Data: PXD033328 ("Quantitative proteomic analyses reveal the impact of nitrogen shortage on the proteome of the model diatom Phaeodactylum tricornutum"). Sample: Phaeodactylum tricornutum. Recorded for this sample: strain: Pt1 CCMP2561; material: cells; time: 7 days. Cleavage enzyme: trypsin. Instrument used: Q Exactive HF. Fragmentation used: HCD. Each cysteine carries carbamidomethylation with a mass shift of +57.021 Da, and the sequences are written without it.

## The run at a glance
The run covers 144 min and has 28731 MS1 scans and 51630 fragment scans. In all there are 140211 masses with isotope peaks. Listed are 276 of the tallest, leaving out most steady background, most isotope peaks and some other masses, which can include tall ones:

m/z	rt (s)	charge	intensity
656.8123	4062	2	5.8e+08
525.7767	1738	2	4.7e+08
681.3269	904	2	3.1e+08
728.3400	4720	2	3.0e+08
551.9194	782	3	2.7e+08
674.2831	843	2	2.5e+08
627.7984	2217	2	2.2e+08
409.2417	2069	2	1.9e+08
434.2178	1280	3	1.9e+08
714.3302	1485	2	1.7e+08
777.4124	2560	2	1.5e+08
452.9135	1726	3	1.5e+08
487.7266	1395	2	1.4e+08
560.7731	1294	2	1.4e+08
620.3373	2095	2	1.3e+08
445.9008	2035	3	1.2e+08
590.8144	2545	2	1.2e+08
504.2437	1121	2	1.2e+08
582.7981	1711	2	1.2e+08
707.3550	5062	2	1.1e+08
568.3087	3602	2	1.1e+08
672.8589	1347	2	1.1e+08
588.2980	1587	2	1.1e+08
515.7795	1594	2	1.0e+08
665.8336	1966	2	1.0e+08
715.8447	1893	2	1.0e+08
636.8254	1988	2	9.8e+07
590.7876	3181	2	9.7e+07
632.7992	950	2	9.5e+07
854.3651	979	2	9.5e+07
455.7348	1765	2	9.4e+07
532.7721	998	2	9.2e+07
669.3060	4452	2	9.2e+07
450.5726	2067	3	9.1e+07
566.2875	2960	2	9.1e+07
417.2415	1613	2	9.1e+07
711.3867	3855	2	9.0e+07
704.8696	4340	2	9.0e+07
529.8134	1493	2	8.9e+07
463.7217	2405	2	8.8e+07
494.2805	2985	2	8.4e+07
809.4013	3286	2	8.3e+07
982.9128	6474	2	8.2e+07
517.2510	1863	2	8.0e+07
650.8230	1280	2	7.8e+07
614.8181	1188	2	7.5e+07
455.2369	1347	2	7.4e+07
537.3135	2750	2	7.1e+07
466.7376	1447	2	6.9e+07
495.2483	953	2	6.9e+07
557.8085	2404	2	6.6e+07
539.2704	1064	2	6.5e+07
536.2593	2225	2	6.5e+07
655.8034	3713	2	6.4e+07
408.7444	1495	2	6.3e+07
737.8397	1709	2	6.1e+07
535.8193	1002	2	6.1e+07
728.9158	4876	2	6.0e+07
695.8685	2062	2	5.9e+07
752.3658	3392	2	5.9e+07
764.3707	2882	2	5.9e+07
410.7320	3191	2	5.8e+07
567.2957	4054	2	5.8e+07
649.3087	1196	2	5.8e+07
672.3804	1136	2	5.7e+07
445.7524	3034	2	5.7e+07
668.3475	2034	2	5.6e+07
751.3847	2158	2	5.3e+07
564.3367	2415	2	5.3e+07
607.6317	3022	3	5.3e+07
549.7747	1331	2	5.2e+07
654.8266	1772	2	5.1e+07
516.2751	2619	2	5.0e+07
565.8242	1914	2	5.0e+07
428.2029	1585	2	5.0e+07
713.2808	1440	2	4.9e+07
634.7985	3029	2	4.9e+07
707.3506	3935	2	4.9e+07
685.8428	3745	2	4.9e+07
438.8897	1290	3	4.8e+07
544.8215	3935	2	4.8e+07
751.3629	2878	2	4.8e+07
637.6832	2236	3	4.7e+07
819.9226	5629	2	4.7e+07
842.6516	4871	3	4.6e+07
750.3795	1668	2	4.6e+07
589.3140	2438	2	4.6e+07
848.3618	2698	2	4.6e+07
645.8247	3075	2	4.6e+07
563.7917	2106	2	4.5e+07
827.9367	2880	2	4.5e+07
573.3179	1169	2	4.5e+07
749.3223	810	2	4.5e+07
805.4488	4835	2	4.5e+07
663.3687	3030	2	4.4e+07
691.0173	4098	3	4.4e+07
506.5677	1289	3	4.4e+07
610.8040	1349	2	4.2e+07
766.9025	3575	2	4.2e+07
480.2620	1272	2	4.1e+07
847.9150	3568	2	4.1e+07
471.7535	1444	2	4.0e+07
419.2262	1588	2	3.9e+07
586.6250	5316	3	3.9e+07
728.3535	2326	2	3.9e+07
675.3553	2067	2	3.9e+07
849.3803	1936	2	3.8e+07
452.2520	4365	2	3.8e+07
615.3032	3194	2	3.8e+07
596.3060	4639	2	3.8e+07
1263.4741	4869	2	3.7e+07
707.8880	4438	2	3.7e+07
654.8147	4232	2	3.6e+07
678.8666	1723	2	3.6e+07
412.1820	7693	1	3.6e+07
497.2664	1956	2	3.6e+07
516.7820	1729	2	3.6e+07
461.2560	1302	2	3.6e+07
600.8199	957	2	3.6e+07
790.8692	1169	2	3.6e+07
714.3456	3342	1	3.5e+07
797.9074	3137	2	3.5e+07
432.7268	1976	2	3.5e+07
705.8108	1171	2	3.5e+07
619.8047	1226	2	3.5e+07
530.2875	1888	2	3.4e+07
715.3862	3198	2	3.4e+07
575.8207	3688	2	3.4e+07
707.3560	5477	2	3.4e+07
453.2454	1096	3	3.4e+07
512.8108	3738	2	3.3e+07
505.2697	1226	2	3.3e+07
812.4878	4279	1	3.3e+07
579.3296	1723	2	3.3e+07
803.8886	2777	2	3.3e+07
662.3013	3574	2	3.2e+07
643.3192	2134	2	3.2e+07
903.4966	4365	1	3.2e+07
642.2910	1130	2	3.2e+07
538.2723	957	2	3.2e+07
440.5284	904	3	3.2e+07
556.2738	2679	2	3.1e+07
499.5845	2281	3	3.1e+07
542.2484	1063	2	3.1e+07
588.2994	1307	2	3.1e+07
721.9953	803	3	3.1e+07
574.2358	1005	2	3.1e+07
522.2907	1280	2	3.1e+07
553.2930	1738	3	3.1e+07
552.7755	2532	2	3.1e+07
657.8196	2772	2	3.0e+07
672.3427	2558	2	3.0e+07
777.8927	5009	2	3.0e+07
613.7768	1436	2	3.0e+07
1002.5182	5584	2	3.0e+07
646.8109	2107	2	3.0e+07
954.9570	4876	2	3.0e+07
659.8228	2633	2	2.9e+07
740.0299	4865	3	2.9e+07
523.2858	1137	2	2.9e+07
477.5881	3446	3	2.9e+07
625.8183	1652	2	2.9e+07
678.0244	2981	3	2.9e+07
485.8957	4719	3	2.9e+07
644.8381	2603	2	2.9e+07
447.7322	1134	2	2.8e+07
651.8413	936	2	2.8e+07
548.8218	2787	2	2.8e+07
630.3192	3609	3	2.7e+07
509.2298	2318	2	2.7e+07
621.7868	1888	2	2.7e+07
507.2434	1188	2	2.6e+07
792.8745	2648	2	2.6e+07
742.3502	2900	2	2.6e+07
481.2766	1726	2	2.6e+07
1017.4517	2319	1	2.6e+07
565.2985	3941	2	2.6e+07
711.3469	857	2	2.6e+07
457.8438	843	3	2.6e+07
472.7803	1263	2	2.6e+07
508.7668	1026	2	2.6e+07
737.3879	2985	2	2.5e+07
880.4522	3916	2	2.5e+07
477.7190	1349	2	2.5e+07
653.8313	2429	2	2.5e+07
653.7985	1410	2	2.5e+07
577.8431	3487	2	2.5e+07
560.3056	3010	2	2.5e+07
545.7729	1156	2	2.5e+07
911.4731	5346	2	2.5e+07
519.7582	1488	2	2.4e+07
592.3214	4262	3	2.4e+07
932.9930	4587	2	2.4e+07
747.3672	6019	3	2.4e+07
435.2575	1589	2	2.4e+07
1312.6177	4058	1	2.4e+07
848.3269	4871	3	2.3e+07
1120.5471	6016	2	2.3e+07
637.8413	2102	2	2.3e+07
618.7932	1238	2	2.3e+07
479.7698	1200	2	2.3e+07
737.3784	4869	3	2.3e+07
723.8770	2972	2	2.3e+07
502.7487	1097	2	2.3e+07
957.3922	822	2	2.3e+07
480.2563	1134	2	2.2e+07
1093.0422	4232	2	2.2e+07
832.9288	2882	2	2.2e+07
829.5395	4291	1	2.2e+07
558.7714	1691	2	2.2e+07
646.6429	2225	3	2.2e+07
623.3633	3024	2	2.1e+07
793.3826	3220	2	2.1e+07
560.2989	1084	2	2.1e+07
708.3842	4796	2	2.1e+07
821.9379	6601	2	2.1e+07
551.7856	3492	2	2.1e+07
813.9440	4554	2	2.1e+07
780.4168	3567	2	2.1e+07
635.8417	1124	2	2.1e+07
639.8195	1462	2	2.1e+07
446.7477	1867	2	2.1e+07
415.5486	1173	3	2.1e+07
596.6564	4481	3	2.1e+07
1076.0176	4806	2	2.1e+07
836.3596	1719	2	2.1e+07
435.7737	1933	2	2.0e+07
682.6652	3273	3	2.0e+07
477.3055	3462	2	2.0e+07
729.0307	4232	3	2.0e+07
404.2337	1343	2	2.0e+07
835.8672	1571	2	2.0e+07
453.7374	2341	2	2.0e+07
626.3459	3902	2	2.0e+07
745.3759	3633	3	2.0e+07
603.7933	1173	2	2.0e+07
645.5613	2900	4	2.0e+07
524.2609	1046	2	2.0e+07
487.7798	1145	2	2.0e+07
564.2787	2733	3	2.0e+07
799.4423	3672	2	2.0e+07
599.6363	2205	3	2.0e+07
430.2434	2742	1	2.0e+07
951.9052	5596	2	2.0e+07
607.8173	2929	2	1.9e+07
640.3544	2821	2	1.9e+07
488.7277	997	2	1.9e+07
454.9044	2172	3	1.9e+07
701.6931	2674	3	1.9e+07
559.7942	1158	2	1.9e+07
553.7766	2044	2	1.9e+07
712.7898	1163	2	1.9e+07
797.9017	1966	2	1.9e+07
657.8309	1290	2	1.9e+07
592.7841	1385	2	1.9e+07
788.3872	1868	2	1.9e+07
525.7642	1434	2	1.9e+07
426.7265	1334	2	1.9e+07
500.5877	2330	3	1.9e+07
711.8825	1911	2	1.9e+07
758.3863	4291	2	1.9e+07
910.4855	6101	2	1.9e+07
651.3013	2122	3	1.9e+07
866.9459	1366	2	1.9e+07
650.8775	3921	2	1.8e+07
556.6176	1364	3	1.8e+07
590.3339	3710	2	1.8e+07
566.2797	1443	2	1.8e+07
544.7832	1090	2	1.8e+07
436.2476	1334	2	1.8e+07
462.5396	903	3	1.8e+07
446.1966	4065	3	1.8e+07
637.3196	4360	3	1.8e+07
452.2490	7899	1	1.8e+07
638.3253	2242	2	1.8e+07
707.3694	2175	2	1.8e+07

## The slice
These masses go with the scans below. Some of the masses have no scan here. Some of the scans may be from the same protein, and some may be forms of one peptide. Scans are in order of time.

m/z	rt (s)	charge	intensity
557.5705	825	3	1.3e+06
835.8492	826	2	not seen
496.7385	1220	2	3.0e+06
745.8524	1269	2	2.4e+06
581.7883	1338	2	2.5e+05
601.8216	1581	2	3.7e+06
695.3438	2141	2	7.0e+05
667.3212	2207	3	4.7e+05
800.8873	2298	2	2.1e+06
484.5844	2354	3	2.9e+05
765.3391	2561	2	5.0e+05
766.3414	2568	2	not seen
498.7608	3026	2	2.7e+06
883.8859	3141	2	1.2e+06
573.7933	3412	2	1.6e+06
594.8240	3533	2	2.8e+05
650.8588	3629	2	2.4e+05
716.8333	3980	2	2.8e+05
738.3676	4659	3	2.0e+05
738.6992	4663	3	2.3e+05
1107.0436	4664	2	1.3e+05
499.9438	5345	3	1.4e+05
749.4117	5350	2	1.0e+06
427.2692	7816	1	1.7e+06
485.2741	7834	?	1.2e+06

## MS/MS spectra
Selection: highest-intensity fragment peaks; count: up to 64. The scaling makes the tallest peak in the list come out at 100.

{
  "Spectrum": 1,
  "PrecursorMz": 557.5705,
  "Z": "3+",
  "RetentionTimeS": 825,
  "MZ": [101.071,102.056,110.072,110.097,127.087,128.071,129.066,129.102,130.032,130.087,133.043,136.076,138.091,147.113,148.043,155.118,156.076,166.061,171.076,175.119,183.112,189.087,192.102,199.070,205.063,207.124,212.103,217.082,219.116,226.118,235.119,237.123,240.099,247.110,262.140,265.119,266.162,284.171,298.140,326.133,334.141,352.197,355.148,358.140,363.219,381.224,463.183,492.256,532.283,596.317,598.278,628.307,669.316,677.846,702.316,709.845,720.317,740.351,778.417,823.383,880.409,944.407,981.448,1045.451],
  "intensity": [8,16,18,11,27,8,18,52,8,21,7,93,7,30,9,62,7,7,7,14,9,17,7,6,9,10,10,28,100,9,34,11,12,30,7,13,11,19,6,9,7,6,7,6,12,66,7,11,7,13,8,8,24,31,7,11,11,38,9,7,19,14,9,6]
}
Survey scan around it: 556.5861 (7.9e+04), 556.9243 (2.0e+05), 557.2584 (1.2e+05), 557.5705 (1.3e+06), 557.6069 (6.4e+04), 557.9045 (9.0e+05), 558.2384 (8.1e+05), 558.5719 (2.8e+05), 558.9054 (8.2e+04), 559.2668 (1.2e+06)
Putative peptide: M[+15.9949]VSEYTGM[+15.9949]ACQPHK, 99%
Peak labels:
a2 219.116
Imm-Y 136.076
y3 381.224
y1-H2O 129.102
y6 740.351
internal PH 235.119
y1 147.113
b2 247.110
internal SE 217.082
y5 669.316
y1-NH3 130.087
y2 284.171
y8-CH4SO 880.409
Imm-H 110.072
internal SE-CO 189.087
Imm-E 102.056
y8 944.407
internal YT 265.119
b7-CH4SO 720.317
y2-H2O 266.162
y4-NH3 492.256
internal YT-CO 237.123
internal PH-CO 207.124
b2-CH4SO 183.112
internal QP 226.118
internal GM[+15.9949] 205.063
Imm-Q 101.071
b3 334.141
y7-CH4SO 823.383
Imm-C(cam) 133.043
b4 463.183
internal SE-H2O 199.070
y9 1045.451

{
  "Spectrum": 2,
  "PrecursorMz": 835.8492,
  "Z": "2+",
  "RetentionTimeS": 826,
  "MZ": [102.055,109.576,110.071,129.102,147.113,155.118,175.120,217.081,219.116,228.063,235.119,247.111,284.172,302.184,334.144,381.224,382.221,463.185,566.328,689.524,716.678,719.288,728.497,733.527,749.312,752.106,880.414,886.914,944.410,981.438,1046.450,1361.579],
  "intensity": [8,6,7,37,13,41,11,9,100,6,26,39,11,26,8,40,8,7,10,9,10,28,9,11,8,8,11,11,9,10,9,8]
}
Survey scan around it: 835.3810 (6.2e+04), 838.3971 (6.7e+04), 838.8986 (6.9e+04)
The same neutral mass as scan 1, in a different charge state and at about the same time. The peaks in common include that scan's b2, b3, b4, y1, y2, y3 and y8.
Putative peptide: M[+15.9949]VSEYTGM[+15.9949]ACQPHK, 99%
Peak labels:
a2 219.116
y3 381.224
b2 247.111
y1-H2O 129.102
internal PH 235.119
y1 147.113
y8-CH4SO 880.414
y2 284.172
internal SE 217.081
y8 944.410
Imm-E 102.055
b3 334.144
b4 463.185
Imm-H 110.071

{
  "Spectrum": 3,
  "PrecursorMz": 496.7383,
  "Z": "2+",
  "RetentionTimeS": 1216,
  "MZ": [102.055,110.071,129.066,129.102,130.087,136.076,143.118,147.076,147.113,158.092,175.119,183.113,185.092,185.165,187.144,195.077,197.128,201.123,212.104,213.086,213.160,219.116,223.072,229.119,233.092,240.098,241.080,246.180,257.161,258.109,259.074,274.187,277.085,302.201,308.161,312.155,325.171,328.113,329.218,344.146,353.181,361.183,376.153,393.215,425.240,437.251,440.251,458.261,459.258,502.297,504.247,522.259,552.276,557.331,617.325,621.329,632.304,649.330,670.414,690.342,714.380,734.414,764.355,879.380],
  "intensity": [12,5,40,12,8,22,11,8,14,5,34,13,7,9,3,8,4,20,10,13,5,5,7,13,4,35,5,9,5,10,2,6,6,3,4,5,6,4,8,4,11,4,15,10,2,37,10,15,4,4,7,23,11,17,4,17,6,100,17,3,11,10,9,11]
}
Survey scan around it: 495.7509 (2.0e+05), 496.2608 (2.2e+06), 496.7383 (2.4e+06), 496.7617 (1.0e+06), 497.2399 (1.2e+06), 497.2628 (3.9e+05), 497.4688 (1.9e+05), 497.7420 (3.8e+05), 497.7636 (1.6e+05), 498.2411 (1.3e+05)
Putative peptide: IDDPDYVR, 99%
Peak labels:
y5 649.330
y3 437.251
y1 175.119
Imm-Y 136.076
a2 201.123
internal PDY 376.153
b2 229.119
y7 879.380
y4 552.276
y6 764.355
y5-NH3 632.304
y2 274.187
y5^2 325.171
y1-NH3 158.092
y2-NH3 257.161
internal DDP 328.113
b3 344.146

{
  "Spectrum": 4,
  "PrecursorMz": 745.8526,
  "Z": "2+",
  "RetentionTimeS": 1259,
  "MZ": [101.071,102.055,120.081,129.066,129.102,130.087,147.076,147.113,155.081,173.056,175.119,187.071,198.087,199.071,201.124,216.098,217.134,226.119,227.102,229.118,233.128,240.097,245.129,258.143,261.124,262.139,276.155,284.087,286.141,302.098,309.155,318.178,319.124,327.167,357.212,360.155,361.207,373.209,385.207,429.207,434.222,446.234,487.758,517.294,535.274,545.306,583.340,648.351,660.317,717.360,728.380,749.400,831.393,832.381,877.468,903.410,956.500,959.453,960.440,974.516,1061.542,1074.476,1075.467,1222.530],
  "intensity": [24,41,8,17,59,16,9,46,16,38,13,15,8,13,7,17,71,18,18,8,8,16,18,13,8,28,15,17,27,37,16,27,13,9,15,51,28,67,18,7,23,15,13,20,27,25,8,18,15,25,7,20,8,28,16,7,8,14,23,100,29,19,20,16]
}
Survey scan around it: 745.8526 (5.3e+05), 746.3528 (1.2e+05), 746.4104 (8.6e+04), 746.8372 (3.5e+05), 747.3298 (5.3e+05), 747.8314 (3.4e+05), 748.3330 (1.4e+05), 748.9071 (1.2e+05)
Putative peptide: DGEQSPGATLTSAEK, 99%
Peak labels:
y10 974.516
internal LTSA 373.209
y1-H2O 129.102
y1 147.113
Imm-E 102.055
b2 173.056
b3 302.098
y11 1061.542
y5 535.274
Imm-Q 101.071
y4 434.222
y7 749.400
internal PGA 226.119
y6 648.351
b3-H2O 284.087
y1-NH3 130.087
y9 877.468
y2 276.155
y2-H2O 258.143
y10^2 487.758
internal PGAT 327.167
y10-H2O 956.500
Probable second peptide in the scan: SSPFDGANGDVQGNK, charge 2, m/z 746.84; its peaks: y3 318.178, y4 446.234, y5 545.306, y8 831.393, y10 959.453, y11 1074.476

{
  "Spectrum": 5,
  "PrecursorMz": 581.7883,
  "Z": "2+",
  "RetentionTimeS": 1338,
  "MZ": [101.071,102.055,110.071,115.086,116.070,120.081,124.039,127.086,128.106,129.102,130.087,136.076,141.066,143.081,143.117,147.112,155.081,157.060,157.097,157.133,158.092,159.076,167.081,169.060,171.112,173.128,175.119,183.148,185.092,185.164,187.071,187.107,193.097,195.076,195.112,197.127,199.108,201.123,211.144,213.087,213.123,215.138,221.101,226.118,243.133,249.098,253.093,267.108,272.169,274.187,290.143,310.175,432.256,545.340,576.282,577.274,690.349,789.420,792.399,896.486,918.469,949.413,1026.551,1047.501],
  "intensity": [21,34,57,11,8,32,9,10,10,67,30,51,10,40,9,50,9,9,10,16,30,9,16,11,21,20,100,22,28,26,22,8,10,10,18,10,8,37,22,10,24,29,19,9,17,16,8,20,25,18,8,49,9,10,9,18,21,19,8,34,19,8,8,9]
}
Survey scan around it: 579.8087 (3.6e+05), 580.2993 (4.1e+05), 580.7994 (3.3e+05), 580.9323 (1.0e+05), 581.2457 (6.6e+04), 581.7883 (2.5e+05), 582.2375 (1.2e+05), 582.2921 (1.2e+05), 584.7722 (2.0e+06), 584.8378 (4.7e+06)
Putative peptide: EGENSTLSIGR, 90%
Peak labels:
y1 175.119
a1 102.055
y1-NH3 158.092
b2 187.071
b2-H2O 169.060
y5 545.340
a2 159.076
y4 432.256

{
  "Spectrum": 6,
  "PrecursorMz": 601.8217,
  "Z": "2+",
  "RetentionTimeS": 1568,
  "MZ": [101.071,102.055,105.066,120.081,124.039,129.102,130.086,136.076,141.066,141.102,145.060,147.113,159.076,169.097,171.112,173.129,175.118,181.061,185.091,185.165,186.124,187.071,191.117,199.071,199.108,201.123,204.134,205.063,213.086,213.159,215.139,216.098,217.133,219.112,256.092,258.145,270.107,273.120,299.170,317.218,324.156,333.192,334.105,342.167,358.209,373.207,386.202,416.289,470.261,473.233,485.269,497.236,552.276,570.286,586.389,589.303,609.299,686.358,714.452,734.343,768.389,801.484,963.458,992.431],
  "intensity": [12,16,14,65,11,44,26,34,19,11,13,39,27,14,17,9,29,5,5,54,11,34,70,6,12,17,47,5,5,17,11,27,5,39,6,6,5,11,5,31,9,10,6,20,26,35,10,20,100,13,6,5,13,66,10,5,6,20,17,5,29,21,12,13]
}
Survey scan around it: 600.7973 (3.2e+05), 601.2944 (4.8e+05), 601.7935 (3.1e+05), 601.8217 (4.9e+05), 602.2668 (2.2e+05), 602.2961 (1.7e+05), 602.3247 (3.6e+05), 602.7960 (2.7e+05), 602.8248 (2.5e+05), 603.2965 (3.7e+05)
Putative peptide: GESQSGAGIVLGK, 99%
Peak labels:
y2 204.134
y1-H2O 129.102
y1 147.113
b2 187.071
y3 317.218
internal SGA 216.098
a2 159.076
y1-NH3 130.086
y9 801.484
y4 416.289
y8 714.452
Imm-E 102.055
Imm-Q 101.071
internal QSG 273.120
y2-H2O 186.124
y6 586.389
b3-H2O 256.092
internal GAGI 299.170

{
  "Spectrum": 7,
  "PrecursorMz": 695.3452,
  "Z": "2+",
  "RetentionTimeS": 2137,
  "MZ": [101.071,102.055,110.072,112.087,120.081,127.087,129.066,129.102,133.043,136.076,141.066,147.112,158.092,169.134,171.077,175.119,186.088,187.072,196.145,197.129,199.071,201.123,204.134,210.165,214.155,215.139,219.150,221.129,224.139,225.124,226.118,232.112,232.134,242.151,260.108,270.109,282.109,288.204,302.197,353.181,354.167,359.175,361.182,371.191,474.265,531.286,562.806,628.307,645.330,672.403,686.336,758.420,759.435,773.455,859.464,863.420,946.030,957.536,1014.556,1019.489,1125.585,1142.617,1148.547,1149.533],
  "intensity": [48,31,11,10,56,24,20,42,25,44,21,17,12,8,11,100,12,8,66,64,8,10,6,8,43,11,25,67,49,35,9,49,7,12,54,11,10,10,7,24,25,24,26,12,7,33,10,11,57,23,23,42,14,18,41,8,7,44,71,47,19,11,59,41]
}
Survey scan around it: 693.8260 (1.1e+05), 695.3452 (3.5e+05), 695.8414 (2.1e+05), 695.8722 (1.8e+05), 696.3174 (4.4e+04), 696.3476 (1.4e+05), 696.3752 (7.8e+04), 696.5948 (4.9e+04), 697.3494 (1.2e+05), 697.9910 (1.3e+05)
Putative peptide: QLECTINGIGER, 99%
Peak labels:
y1 175.119
internal TI-H2O 197.129
y10 1148.547
y6 645.330
b2-H2O 224.139
a1 101.071
y9 1019.489
a2 214.155
y7 758.420
y8 859.464
b2-NH3 225.124
y5 531.286
Imm-E 102.055
y3 361.182
b3-NH3 354.167
Imm-C(cam) 133.043
b3-H2O 353.181
parent-H2O^2 686.336
b3 371.191
y1-NH3 158.092
b2 242.151
internal TI 215.139
y6-NH3 628.307
Imm-R-NH3 112.087
internal GE 187.072
y4 474.265

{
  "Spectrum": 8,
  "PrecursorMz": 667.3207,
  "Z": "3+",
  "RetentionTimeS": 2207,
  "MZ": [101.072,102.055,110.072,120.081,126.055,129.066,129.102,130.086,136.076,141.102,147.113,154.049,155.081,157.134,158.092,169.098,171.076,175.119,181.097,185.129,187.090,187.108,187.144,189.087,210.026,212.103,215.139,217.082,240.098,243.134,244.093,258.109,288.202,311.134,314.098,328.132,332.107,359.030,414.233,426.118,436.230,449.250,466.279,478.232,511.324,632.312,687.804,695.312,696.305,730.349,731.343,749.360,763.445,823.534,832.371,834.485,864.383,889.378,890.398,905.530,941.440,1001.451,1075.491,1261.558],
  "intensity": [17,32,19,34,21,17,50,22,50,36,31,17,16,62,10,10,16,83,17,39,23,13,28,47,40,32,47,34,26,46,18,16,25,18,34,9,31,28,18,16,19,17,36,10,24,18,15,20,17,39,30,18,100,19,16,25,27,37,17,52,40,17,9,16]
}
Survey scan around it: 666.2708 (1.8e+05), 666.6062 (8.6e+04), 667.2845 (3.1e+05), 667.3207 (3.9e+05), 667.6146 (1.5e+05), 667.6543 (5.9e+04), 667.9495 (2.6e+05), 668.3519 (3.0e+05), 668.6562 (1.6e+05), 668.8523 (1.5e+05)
Putative peptide: ALEQALASTNHDACITER, 90%
Peak labels:
y1 175.119
a2 157.134
b2 185.129
Imm-E 102.055
y6-H2O 731.343
y7 864.383
Imm-H 110.072
y6 749.360
y8 1001.451
Imm-Q 101.072
y12^2 687.804
y1-NH3 158.092

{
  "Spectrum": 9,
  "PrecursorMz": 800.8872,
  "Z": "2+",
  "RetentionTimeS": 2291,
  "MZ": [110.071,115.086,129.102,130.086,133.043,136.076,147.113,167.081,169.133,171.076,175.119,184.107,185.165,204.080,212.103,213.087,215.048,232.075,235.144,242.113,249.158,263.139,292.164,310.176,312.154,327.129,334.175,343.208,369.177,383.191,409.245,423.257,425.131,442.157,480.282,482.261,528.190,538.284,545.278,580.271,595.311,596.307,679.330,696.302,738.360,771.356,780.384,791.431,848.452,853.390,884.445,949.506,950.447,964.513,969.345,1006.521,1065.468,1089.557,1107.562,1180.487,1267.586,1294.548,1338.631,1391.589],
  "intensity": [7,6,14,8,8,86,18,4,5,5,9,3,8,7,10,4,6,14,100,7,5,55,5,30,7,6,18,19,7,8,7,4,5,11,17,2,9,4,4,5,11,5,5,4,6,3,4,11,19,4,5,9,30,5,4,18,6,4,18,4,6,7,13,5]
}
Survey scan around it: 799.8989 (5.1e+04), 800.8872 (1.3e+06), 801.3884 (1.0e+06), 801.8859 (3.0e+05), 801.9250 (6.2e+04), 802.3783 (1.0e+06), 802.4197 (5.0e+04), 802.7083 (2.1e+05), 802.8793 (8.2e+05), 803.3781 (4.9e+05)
Putative peptide: YVACTGTGPVDAVYK, 99%
Peak labels:
a2 235.144
Imm-Y 136.076
b2 263.139
y2 310.176
y8 848.452
y11 1107.562
b3 334.175
y1 147.113
y10 1006.521
y4 480.282
internal AC 232.075
y1-H2O 129.102
y13 1338.631
y7 791.431
y5 595.311
y9 949.506
Imm-C(cam) 133.043
internal PVDA 383.191
y1-NH3 130.086
internal AC-CO 204.080
internal GPVD 369.177
internal PVD 312.154
y3 409.245
y12 1267.586
y2-H2O 292.164
y11-H2O^2 545.278
y11-H2O 1089.557
internal PVDAV 482.261

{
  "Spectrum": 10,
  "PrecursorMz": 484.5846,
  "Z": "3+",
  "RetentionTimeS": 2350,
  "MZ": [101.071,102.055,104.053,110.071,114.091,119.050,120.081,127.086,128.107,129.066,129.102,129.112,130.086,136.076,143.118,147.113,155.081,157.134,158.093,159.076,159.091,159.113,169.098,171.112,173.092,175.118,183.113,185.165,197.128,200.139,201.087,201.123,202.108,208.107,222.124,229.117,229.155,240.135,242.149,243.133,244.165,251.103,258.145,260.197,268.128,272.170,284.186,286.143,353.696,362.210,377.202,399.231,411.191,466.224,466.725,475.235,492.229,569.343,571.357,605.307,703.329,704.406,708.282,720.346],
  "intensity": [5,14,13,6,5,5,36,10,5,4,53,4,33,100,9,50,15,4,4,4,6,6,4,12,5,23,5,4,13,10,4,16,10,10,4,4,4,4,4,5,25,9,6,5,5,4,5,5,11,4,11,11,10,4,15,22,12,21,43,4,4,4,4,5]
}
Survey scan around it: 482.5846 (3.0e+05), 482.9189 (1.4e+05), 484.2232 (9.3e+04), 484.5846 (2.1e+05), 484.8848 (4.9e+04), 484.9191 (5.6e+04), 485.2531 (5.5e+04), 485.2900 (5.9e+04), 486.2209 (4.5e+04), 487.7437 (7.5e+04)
Putative peptide: LRELGYDLDTEK, 99%
Peak labels:
Imm-Y 136.076
y1-H2O 129.102
y1 147.113
y1-NH3 130.086
b5 569.343
Imm-E 102.055
y4 492.229
b3 399.231
y3 377.202
b2-NH3^2 127.086
y2-H2O 258.145
y6 720.346
Imm-R 129.112
y5 605.307

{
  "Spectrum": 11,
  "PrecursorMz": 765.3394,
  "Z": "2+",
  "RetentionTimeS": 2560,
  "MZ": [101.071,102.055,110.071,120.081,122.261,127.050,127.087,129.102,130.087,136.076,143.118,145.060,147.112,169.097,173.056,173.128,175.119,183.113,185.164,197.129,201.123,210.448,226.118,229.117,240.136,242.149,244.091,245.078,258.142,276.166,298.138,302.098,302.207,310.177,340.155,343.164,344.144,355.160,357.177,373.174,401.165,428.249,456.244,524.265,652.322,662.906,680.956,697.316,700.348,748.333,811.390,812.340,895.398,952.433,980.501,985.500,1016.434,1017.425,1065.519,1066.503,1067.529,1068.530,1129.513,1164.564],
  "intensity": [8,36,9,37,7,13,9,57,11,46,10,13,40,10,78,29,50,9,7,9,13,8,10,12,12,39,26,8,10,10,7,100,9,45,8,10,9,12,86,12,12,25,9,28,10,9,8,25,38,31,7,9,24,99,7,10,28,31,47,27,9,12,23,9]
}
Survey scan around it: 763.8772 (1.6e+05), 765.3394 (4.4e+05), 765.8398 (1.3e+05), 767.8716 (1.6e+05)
Putative peptide: GDEVLGFCQM[+15.9949]TTR, 99%
Peak labels:
b3 302.098
y8-CH4SO 952.433
b2 173.056
y1 175.119
y9-CH4SO 1065.519
Imm-F 120.081
Imm-E 102.055
y8 1016.434
y9 1129.513
a2 145.060
a4 373.174
b4 401.165
y2 276.166
internal DEV 344.144
y6 812.340
Imm-Q 101.071

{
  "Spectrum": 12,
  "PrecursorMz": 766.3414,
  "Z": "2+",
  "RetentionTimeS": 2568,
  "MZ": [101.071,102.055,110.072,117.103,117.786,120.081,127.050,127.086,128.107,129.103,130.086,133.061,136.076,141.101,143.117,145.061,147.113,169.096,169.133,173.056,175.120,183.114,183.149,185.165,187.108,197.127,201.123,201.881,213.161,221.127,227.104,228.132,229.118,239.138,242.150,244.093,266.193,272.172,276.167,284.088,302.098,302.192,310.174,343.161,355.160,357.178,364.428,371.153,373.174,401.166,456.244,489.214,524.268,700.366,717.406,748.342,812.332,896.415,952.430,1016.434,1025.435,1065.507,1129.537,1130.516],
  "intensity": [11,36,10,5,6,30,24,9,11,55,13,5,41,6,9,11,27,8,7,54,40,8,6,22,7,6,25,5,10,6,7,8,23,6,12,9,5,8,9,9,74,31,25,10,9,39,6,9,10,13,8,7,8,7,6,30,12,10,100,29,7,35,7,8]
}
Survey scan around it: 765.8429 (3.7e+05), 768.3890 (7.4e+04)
Putative peptide: GDEVLGFCQM[+15.9949]TTR with an M+2 precursor, 99%
Peak labels:
y8-CH4SO 952.430
b3 302.098
b2 173.056
y1 175.120
Imm-E 102.055
y9-CH4SO 1065.507
Imm-F 120.081
y6-CH4SO 748.342
y8 1016.434
b4 401.166
y6 812.332
Imm-Q 101.071
a2 145.061
a4 373.174
b3-H2O 284.088
y2 276.167

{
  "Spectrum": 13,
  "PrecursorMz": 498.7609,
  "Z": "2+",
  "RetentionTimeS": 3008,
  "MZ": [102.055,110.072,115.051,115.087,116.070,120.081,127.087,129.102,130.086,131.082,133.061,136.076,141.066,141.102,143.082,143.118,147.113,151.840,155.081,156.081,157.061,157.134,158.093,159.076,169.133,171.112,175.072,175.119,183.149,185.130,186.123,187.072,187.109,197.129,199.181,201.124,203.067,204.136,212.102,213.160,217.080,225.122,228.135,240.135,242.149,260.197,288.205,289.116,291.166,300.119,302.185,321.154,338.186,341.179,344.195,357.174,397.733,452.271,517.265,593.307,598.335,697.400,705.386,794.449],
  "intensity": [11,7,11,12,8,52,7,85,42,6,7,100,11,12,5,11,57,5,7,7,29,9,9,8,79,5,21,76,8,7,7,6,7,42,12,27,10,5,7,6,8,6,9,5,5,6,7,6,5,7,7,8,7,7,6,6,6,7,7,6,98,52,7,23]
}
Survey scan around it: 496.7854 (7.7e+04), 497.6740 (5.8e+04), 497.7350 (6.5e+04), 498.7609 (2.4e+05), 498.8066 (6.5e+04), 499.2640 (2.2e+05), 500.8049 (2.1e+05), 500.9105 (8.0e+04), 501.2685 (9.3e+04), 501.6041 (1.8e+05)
Putative peptide: SDPVFLYR, 95%
Peak labels:
Imm-Y 136.076
y4 598.335
internal PV-CO 169.133
y1 175.119
Imm-F 120.081
y5 697.400
internal PV 197.129
y6 794.449
a2 175.072
b2 203.067
y1-NH3 158.093
y2-NH3 321.154
y2 338.186
b3 300.119
internal PVF 344.195
y6^2 397.733

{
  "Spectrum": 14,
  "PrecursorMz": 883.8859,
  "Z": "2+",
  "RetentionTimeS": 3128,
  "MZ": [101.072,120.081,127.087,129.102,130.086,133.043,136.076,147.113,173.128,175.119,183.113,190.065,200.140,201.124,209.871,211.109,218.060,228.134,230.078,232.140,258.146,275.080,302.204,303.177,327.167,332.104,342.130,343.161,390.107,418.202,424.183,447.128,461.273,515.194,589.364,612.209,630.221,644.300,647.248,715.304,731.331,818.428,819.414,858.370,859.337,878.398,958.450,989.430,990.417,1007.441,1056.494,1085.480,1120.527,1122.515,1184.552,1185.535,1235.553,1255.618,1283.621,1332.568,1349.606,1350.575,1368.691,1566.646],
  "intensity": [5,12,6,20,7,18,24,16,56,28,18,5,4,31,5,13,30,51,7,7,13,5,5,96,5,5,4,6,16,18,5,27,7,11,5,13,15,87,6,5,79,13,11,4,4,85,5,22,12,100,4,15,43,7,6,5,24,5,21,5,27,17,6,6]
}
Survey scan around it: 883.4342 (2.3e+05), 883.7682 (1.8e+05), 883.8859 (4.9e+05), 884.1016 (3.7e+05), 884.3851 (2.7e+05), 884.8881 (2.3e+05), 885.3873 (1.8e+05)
Putative peptide: SLGCNDIEFSPEDAGR, 99%
Peak labels:
y9 1007.441
y3 303.177
y6 644.300
y8 878.398
y7 731.331
a2 173.128
y10 1120.527
b2 201.124
internal GC 218.060
y1 175.119
y12 1349.606
internal GCND 447.128
y11 1235.553
y9-H2O 989.430
Imm-C(cam) 133.043
b2-H2O 183.113
y4 418.202
internal CND 390.107
b6-NH3 630.221
b3 258.146
y9-NH3 990.417
Imm-F 120.081
b5-NH3 515.194
internal ND 230.078
y2 232.140
b6 647.248
internal NDI 343.161
y14 1566.646
y12-NH3 1332.568
internal CN 275.080
internal GCN 332.104
internal GC-CO 190.065
internal PED 342.130

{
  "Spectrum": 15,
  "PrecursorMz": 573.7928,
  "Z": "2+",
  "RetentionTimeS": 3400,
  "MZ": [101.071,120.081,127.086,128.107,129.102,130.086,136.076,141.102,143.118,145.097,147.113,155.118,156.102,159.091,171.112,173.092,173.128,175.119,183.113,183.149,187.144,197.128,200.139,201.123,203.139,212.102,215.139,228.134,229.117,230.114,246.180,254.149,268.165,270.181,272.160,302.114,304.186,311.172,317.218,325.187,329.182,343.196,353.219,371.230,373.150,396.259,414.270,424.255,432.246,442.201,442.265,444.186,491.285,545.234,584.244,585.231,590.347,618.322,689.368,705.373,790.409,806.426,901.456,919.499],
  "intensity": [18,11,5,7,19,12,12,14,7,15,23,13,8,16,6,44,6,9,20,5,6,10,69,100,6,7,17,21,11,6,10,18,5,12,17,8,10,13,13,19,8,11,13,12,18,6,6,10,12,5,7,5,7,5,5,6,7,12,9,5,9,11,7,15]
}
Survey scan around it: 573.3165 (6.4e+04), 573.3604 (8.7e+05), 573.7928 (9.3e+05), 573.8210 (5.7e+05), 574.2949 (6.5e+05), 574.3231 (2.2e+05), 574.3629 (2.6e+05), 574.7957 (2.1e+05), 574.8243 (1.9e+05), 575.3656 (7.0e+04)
Putative peptide: DIQTAWDAVK, 99%
Peak labels:
a2 201.123
y1 147.113
internal IQT-H2O 325.187
y1-H2O 129.102
Imm-Q 101.071
internal AWD 373.150
Imm-W 159.091
y3 317.218
y5 618.322
y4 432.246
y1-NH3 130.086
b2 229.117
internal IQT 343.196
y2 246.180
y7 790.409
y6 689.368
a3 329.182
y8-NH3 901.456
internal AWDA 444.186

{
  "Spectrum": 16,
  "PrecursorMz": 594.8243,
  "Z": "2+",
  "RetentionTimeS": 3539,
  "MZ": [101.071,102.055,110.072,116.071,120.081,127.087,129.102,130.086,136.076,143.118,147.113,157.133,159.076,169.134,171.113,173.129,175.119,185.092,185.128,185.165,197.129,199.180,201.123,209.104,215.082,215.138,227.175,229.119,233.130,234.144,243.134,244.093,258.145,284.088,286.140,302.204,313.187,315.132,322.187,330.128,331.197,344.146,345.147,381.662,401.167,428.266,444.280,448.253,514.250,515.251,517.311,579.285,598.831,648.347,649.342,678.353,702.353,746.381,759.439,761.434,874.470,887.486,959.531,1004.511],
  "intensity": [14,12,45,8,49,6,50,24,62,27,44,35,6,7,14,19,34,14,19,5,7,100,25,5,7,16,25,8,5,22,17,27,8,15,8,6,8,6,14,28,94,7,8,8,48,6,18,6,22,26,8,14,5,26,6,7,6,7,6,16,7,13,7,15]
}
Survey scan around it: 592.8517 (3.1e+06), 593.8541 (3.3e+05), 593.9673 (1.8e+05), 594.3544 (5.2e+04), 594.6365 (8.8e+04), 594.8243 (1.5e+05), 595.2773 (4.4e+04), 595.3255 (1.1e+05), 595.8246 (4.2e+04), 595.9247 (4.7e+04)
Putative peptide: AIDQIMGVSVR, 90%
Peak labels:
a2 157.133
y1 175.119
y6 648.347
b2 185.128
y7 761.434
y9 1004.511
Imm-Q 101.071
y5 517.311

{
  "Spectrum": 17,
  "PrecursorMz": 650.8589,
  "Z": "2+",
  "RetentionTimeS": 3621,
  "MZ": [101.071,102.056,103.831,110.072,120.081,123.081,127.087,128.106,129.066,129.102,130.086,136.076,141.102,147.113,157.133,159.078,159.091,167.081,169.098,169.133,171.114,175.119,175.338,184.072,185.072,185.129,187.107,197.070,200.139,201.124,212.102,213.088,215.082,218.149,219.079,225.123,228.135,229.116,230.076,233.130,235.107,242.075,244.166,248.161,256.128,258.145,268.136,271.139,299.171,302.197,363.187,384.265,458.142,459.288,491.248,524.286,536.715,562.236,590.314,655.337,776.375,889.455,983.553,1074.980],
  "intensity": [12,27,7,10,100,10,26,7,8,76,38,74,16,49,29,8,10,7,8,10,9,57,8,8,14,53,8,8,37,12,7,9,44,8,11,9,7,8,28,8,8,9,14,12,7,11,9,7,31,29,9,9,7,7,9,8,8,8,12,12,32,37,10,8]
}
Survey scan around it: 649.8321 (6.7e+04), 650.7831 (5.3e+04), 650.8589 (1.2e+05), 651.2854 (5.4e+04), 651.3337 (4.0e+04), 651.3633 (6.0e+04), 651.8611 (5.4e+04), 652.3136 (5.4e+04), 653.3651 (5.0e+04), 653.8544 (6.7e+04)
Putative peptide: LANILADVQSEK, 99%
Peak labels:
y1-H2O 129.102
b2 185.129
y1 147.113
y1-NH3 130.086
y8 889.455
y7 776.375
b3 299.171
a2 157.133
Imm-E 102.056
y5 590.314
Imm-Q 101.071
y2-H2O 258.145
y3 363.187
y4 491.248

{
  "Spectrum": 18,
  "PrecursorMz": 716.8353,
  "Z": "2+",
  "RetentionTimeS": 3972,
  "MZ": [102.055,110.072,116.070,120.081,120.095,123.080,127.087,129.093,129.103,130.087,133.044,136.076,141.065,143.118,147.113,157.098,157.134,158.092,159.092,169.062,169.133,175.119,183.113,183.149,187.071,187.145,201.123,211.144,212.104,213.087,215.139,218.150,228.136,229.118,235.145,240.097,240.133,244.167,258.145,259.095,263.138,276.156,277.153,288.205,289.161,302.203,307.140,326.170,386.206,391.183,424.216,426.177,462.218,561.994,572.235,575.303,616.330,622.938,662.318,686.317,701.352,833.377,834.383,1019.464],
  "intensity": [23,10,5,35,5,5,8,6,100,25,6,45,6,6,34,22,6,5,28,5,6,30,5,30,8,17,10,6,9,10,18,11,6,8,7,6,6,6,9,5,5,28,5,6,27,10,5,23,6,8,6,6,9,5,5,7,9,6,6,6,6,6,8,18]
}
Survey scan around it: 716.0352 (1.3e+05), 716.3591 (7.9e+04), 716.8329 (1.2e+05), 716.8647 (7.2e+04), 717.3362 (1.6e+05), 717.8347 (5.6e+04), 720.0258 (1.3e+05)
Putative peptide: GVEGAWEELADEK, 99%
Peak labels:
a2 129.103
y1 147.113
Imm-W 159.092
y2 276.156
y1-NH3 130.087
Imm-E 102.055
b2 157.098
y8 1019.464
y4 462.218
a3 258.145
y3 391.183
y5 575.303
y7 833.377

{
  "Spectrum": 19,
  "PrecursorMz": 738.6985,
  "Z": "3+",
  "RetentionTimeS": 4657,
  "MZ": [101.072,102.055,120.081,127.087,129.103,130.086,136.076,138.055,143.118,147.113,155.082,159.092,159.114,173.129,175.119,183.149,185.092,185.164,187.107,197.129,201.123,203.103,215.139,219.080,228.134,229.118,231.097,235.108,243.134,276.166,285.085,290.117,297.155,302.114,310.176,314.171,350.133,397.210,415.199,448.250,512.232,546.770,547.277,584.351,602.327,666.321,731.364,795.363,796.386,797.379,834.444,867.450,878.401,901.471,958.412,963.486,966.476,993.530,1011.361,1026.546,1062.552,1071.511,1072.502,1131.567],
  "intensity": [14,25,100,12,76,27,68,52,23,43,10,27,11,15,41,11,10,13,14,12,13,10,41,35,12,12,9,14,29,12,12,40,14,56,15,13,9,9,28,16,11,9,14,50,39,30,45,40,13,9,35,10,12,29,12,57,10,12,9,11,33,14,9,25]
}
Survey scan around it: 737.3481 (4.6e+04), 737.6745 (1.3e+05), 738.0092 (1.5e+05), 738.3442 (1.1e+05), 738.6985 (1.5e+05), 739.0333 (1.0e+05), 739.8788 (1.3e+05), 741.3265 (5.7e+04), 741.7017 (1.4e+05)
Putative peptide: LEAYQLNSVTEGIEAM[+15.9949]ATTR with an M+1 precursor, 85%
Peak labels:
Imm-Y 136.076
y7-CH4SO 731.364
a2 215.139
y1 175.119
y7 795.363
y6-CH4SO 602.327
y6 666.321
y9-CH4SO 901.471
b2 243.134
y11-CH4SO 1131.567
Imm-E 102.055
y4 448.250
Imm-Q 101.072
y15-NH3^2 796.386
b3 314.171
y2 276.166

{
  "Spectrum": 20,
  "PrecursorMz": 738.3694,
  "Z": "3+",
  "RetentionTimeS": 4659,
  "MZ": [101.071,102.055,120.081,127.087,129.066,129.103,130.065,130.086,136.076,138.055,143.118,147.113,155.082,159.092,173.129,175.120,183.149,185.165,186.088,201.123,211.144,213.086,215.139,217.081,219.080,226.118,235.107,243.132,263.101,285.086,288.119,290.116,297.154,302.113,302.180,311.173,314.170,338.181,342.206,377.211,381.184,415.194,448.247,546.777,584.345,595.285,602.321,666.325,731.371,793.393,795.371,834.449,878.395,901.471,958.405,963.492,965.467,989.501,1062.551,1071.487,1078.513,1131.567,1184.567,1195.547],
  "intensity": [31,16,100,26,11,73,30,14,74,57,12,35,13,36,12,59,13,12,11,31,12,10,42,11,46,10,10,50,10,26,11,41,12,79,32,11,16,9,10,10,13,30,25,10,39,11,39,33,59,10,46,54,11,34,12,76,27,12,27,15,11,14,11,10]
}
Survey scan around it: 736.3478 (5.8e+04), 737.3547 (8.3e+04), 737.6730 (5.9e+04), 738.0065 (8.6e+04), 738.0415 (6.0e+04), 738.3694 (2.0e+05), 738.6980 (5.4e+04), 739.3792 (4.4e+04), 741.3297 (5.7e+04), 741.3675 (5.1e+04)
Putative peptide: LEAYQLNSVTEGIEAM[+15.9949]ATTR, 90%
Peak labels:
Imm-Y 136.076
y1 175.120
b2 243.132
y7 795.371
a2 215.139
internal AM[+15.9949]A 290.116
y6-CH4SO 602.321
y9-CH4SO 901.471
y6 666.325
Imm-Q 101.071
y9 965.467
y4 448.247
Imm-E 102.055
b3 314.170
internal TEG 288.119
y5 595.285
y3 377.211
y11 1195.547

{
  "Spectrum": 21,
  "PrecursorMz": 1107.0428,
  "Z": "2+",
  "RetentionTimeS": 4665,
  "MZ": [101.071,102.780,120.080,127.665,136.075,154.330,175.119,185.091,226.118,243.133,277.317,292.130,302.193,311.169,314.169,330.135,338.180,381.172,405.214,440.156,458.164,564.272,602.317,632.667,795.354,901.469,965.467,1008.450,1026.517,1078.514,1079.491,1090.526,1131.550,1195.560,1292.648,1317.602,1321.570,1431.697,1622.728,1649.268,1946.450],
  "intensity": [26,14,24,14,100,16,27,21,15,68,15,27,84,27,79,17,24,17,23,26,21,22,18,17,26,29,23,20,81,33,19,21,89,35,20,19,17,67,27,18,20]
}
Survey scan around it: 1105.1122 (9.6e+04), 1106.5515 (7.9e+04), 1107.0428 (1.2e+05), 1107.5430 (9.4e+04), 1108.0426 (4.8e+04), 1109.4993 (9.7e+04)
Same neutral mass as scan 20, in a different charge state and at about the same time. Recurring here: scan 20's b2, b3, y1, y7, y9 and y11.
Putative peptide: LEAYQLNSVTEGIEAM[+15.9949]ATTR, 90%
Peak labels:
Imm-Y 136.075
b3 314.169
b2 243.133
y14-CH4SO 1431.697
y11 1195.560
y9-CH4SO 901.469
y1 175.119
y7 795.354
Imm-Q 101.071
internal YQL 405.214
y9 965.467

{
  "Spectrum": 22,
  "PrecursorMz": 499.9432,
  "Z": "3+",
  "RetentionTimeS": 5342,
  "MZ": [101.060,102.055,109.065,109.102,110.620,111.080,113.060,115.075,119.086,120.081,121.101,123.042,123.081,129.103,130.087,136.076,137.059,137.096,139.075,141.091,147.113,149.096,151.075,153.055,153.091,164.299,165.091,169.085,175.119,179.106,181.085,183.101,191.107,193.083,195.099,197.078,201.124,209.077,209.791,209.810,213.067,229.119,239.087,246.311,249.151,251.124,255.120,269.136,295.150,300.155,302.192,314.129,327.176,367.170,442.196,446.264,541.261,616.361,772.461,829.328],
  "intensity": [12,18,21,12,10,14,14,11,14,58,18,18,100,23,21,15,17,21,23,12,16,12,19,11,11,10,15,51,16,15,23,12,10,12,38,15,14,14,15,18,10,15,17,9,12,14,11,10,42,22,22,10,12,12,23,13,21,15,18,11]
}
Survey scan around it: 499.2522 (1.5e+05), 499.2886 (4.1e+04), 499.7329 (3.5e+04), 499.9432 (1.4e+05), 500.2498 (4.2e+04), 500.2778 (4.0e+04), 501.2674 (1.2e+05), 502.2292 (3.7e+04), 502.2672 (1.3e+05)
Putative peptide: TPDQVVEIAVEAVK, 90%
Peak labels:
b4 442.196
y1-H2O 129.103
y1-NH3 130.087
b5 541.261
Imm-E 102.055
y1 147.113
y6 616.361
y4 446.264
b3 314.129

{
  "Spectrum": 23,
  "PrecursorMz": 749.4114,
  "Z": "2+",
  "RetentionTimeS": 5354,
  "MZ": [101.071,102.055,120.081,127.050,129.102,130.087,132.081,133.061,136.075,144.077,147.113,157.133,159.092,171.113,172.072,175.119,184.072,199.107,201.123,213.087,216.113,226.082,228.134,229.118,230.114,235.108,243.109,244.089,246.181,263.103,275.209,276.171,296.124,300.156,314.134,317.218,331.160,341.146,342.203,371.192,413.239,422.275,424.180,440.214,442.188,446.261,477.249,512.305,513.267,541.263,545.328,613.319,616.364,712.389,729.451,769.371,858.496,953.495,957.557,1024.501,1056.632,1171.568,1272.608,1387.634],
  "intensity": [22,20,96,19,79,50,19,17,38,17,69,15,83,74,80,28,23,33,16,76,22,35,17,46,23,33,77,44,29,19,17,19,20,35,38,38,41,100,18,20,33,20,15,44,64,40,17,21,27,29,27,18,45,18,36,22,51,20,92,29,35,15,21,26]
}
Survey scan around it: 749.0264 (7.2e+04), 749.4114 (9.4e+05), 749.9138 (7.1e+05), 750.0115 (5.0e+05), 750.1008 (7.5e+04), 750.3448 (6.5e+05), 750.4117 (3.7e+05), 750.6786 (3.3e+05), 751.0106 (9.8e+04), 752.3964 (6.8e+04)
The same neutral mass as scan 22, in a different charge state and at about the same time. Recurring here: that scan's b3, b4, b5, y1, y4 and y6.
Putative peptide: TPDQVVEIAVEAVK, 99%
Peak labels:
internal PDQ 341.146
y9 957.557
y1-H2O 129.102
a2 171.113
y1 147.113
b4 442.188
y8 858.496
y1-NH3 130.087
y6 616.364
internal PDQV 440.214
y4 446.261
y3 317.218
b3 314.134
y7 729.451
internal AVE 300.156
y10 1056.632
b2 199.107
internal VEIA 413.239
b5 541.263
y2 246.181
a5 513.267
y5 545.328
b7 769.371
Imm-Q 101.071
internal AVEA 371.192
Imm-E 102.055
b3-H2O 296.124
b9 953.495
internal VEI 342.203
b4-H2O 424.180
Probable second peptide in the scan: NGAIDFGWDTFDEETQFKK, charge 3, m/z 750.01; its peaks: b2 172.072, b3 243.109, y2 275.209, y3 422.275, y8 1024.501, y9 1171.568, y10 1272.608, y11 1387.634

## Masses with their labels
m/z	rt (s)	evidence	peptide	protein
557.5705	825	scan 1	M[+15.9949]VSEYTGM[+15.9949]ACQPHK	2-isopropylmalate synthase (A0A8J9SG73)
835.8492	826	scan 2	M[+15.9949]VSEYTGM[+15.9949]ACQPHK	2-isopropylmalate synthase (A0A8J9SG73)
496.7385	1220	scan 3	IDDPDYVR	2-isopropylmalate synthase (A0A8J9SG73)
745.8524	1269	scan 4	DGEQSPGATLTSAEK	2-isopropylmalate synthase (A0A8J9SG73)
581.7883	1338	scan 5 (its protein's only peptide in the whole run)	EGENSTLSIGR	Uncharacterized protein (B7FZT5) (rests on one peptide)
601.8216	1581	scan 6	GESQSGAGIVLGK	2-isopropylmalate synthase (A0A8J9SG73)
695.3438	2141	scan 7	QLECTINGIGER	2-isopropylmalate synthase (A0A8J9SG73)
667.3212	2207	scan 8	ALEQALASTNHDACITER	GRIP domain-containing protein (B7FPH4)
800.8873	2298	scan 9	YVACTGTGPVDAVYK	2-isopropylmalate synthase (A0A8J9SG73)
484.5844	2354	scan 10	LRELGYDLDTEK	2-isopropylmalate synthase (A0A8J9SG73)
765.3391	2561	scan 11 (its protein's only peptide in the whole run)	GDEVLGFCQM[+15.9949]TTR	N-acetyltransferase domain-containing protein (A0A8J9T8E8) (rests on one peptide)
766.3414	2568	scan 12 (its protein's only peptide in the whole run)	GDEVLGFCQM[+15.9949]TTR with an M+2 precursor	N-acetyltransferase domain-containing protein (A0A8J9T8E8) (rests on one peptide)
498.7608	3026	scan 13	SDPVFLYR	2-isopropylmalate synthase (A0A8J9SG73)
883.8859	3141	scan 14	SLGCNDIEFSPEDAGR	2-isopropylmalate synthase (A0A8J9SG73)
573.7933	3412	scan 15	DIQTAWDAVK	2-isopropylmalate synthase (A0A8J9SG73)
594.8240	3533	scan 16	AIDQIMGVSVR	2-isopropylmalate synthase (A0A8J9SG73)
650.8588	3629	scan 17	LANILADVQSEK	GRIP domain-containing protein (B7FPH4)
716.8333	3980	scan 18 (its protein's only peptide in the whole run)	GVEGAWEELADEK	DUF6824 domain-containing protein (A0A8J9X037) (rests on one peptide)
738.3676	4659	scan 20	LEAYQLNSVTEGIEAM[+15.9949]ATTR	2-isopropylmalate synthase (A0A8J9SG73)
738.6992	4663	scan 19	LEAYQLNSVTEGIEAM[+15.9949]ATTR with an M+1 precursor	2-isopropylmalate synthase (A0A8J9SG73)
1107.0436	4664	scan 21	LEAYQLNSVTEGIEAM[+15.9949]ATTR	2-isopropylmalate synthase (A0A8J9SG73)
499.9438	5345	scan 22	TPDQVVEIAVEAVK	2-isopropylmalate synthase (A0A8J9SG73)
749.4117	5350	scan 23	TPDQVVEIAVEAVK	2-isopropylmalate synthase (A0A8J9SG73)
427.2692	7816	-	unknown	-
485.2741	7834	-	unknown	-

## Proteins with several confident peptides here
- Scans 1, 2, 3, 4, 6, 7, 9, 10, 13, 14, 15, 16, 19, 20, 21, 22 and 23: 13 peptides of 2-isopropylmalate synthase (PTTT1_LOCUS46617, A0A8J9SG73). These scans cover residues 84-91, 99-113, 173-182, 207-220, 224-247, 318-329, 374-387, 426-438, 449-460 and 529-574 of its 663 residues.
- Scans 8 and 17: 2 peptides of GRIP domain-containing protein (PHATRDRAFT_42770, B7FPH4). These scans cover residues 482-499 and 959-970 of its 1086 residues.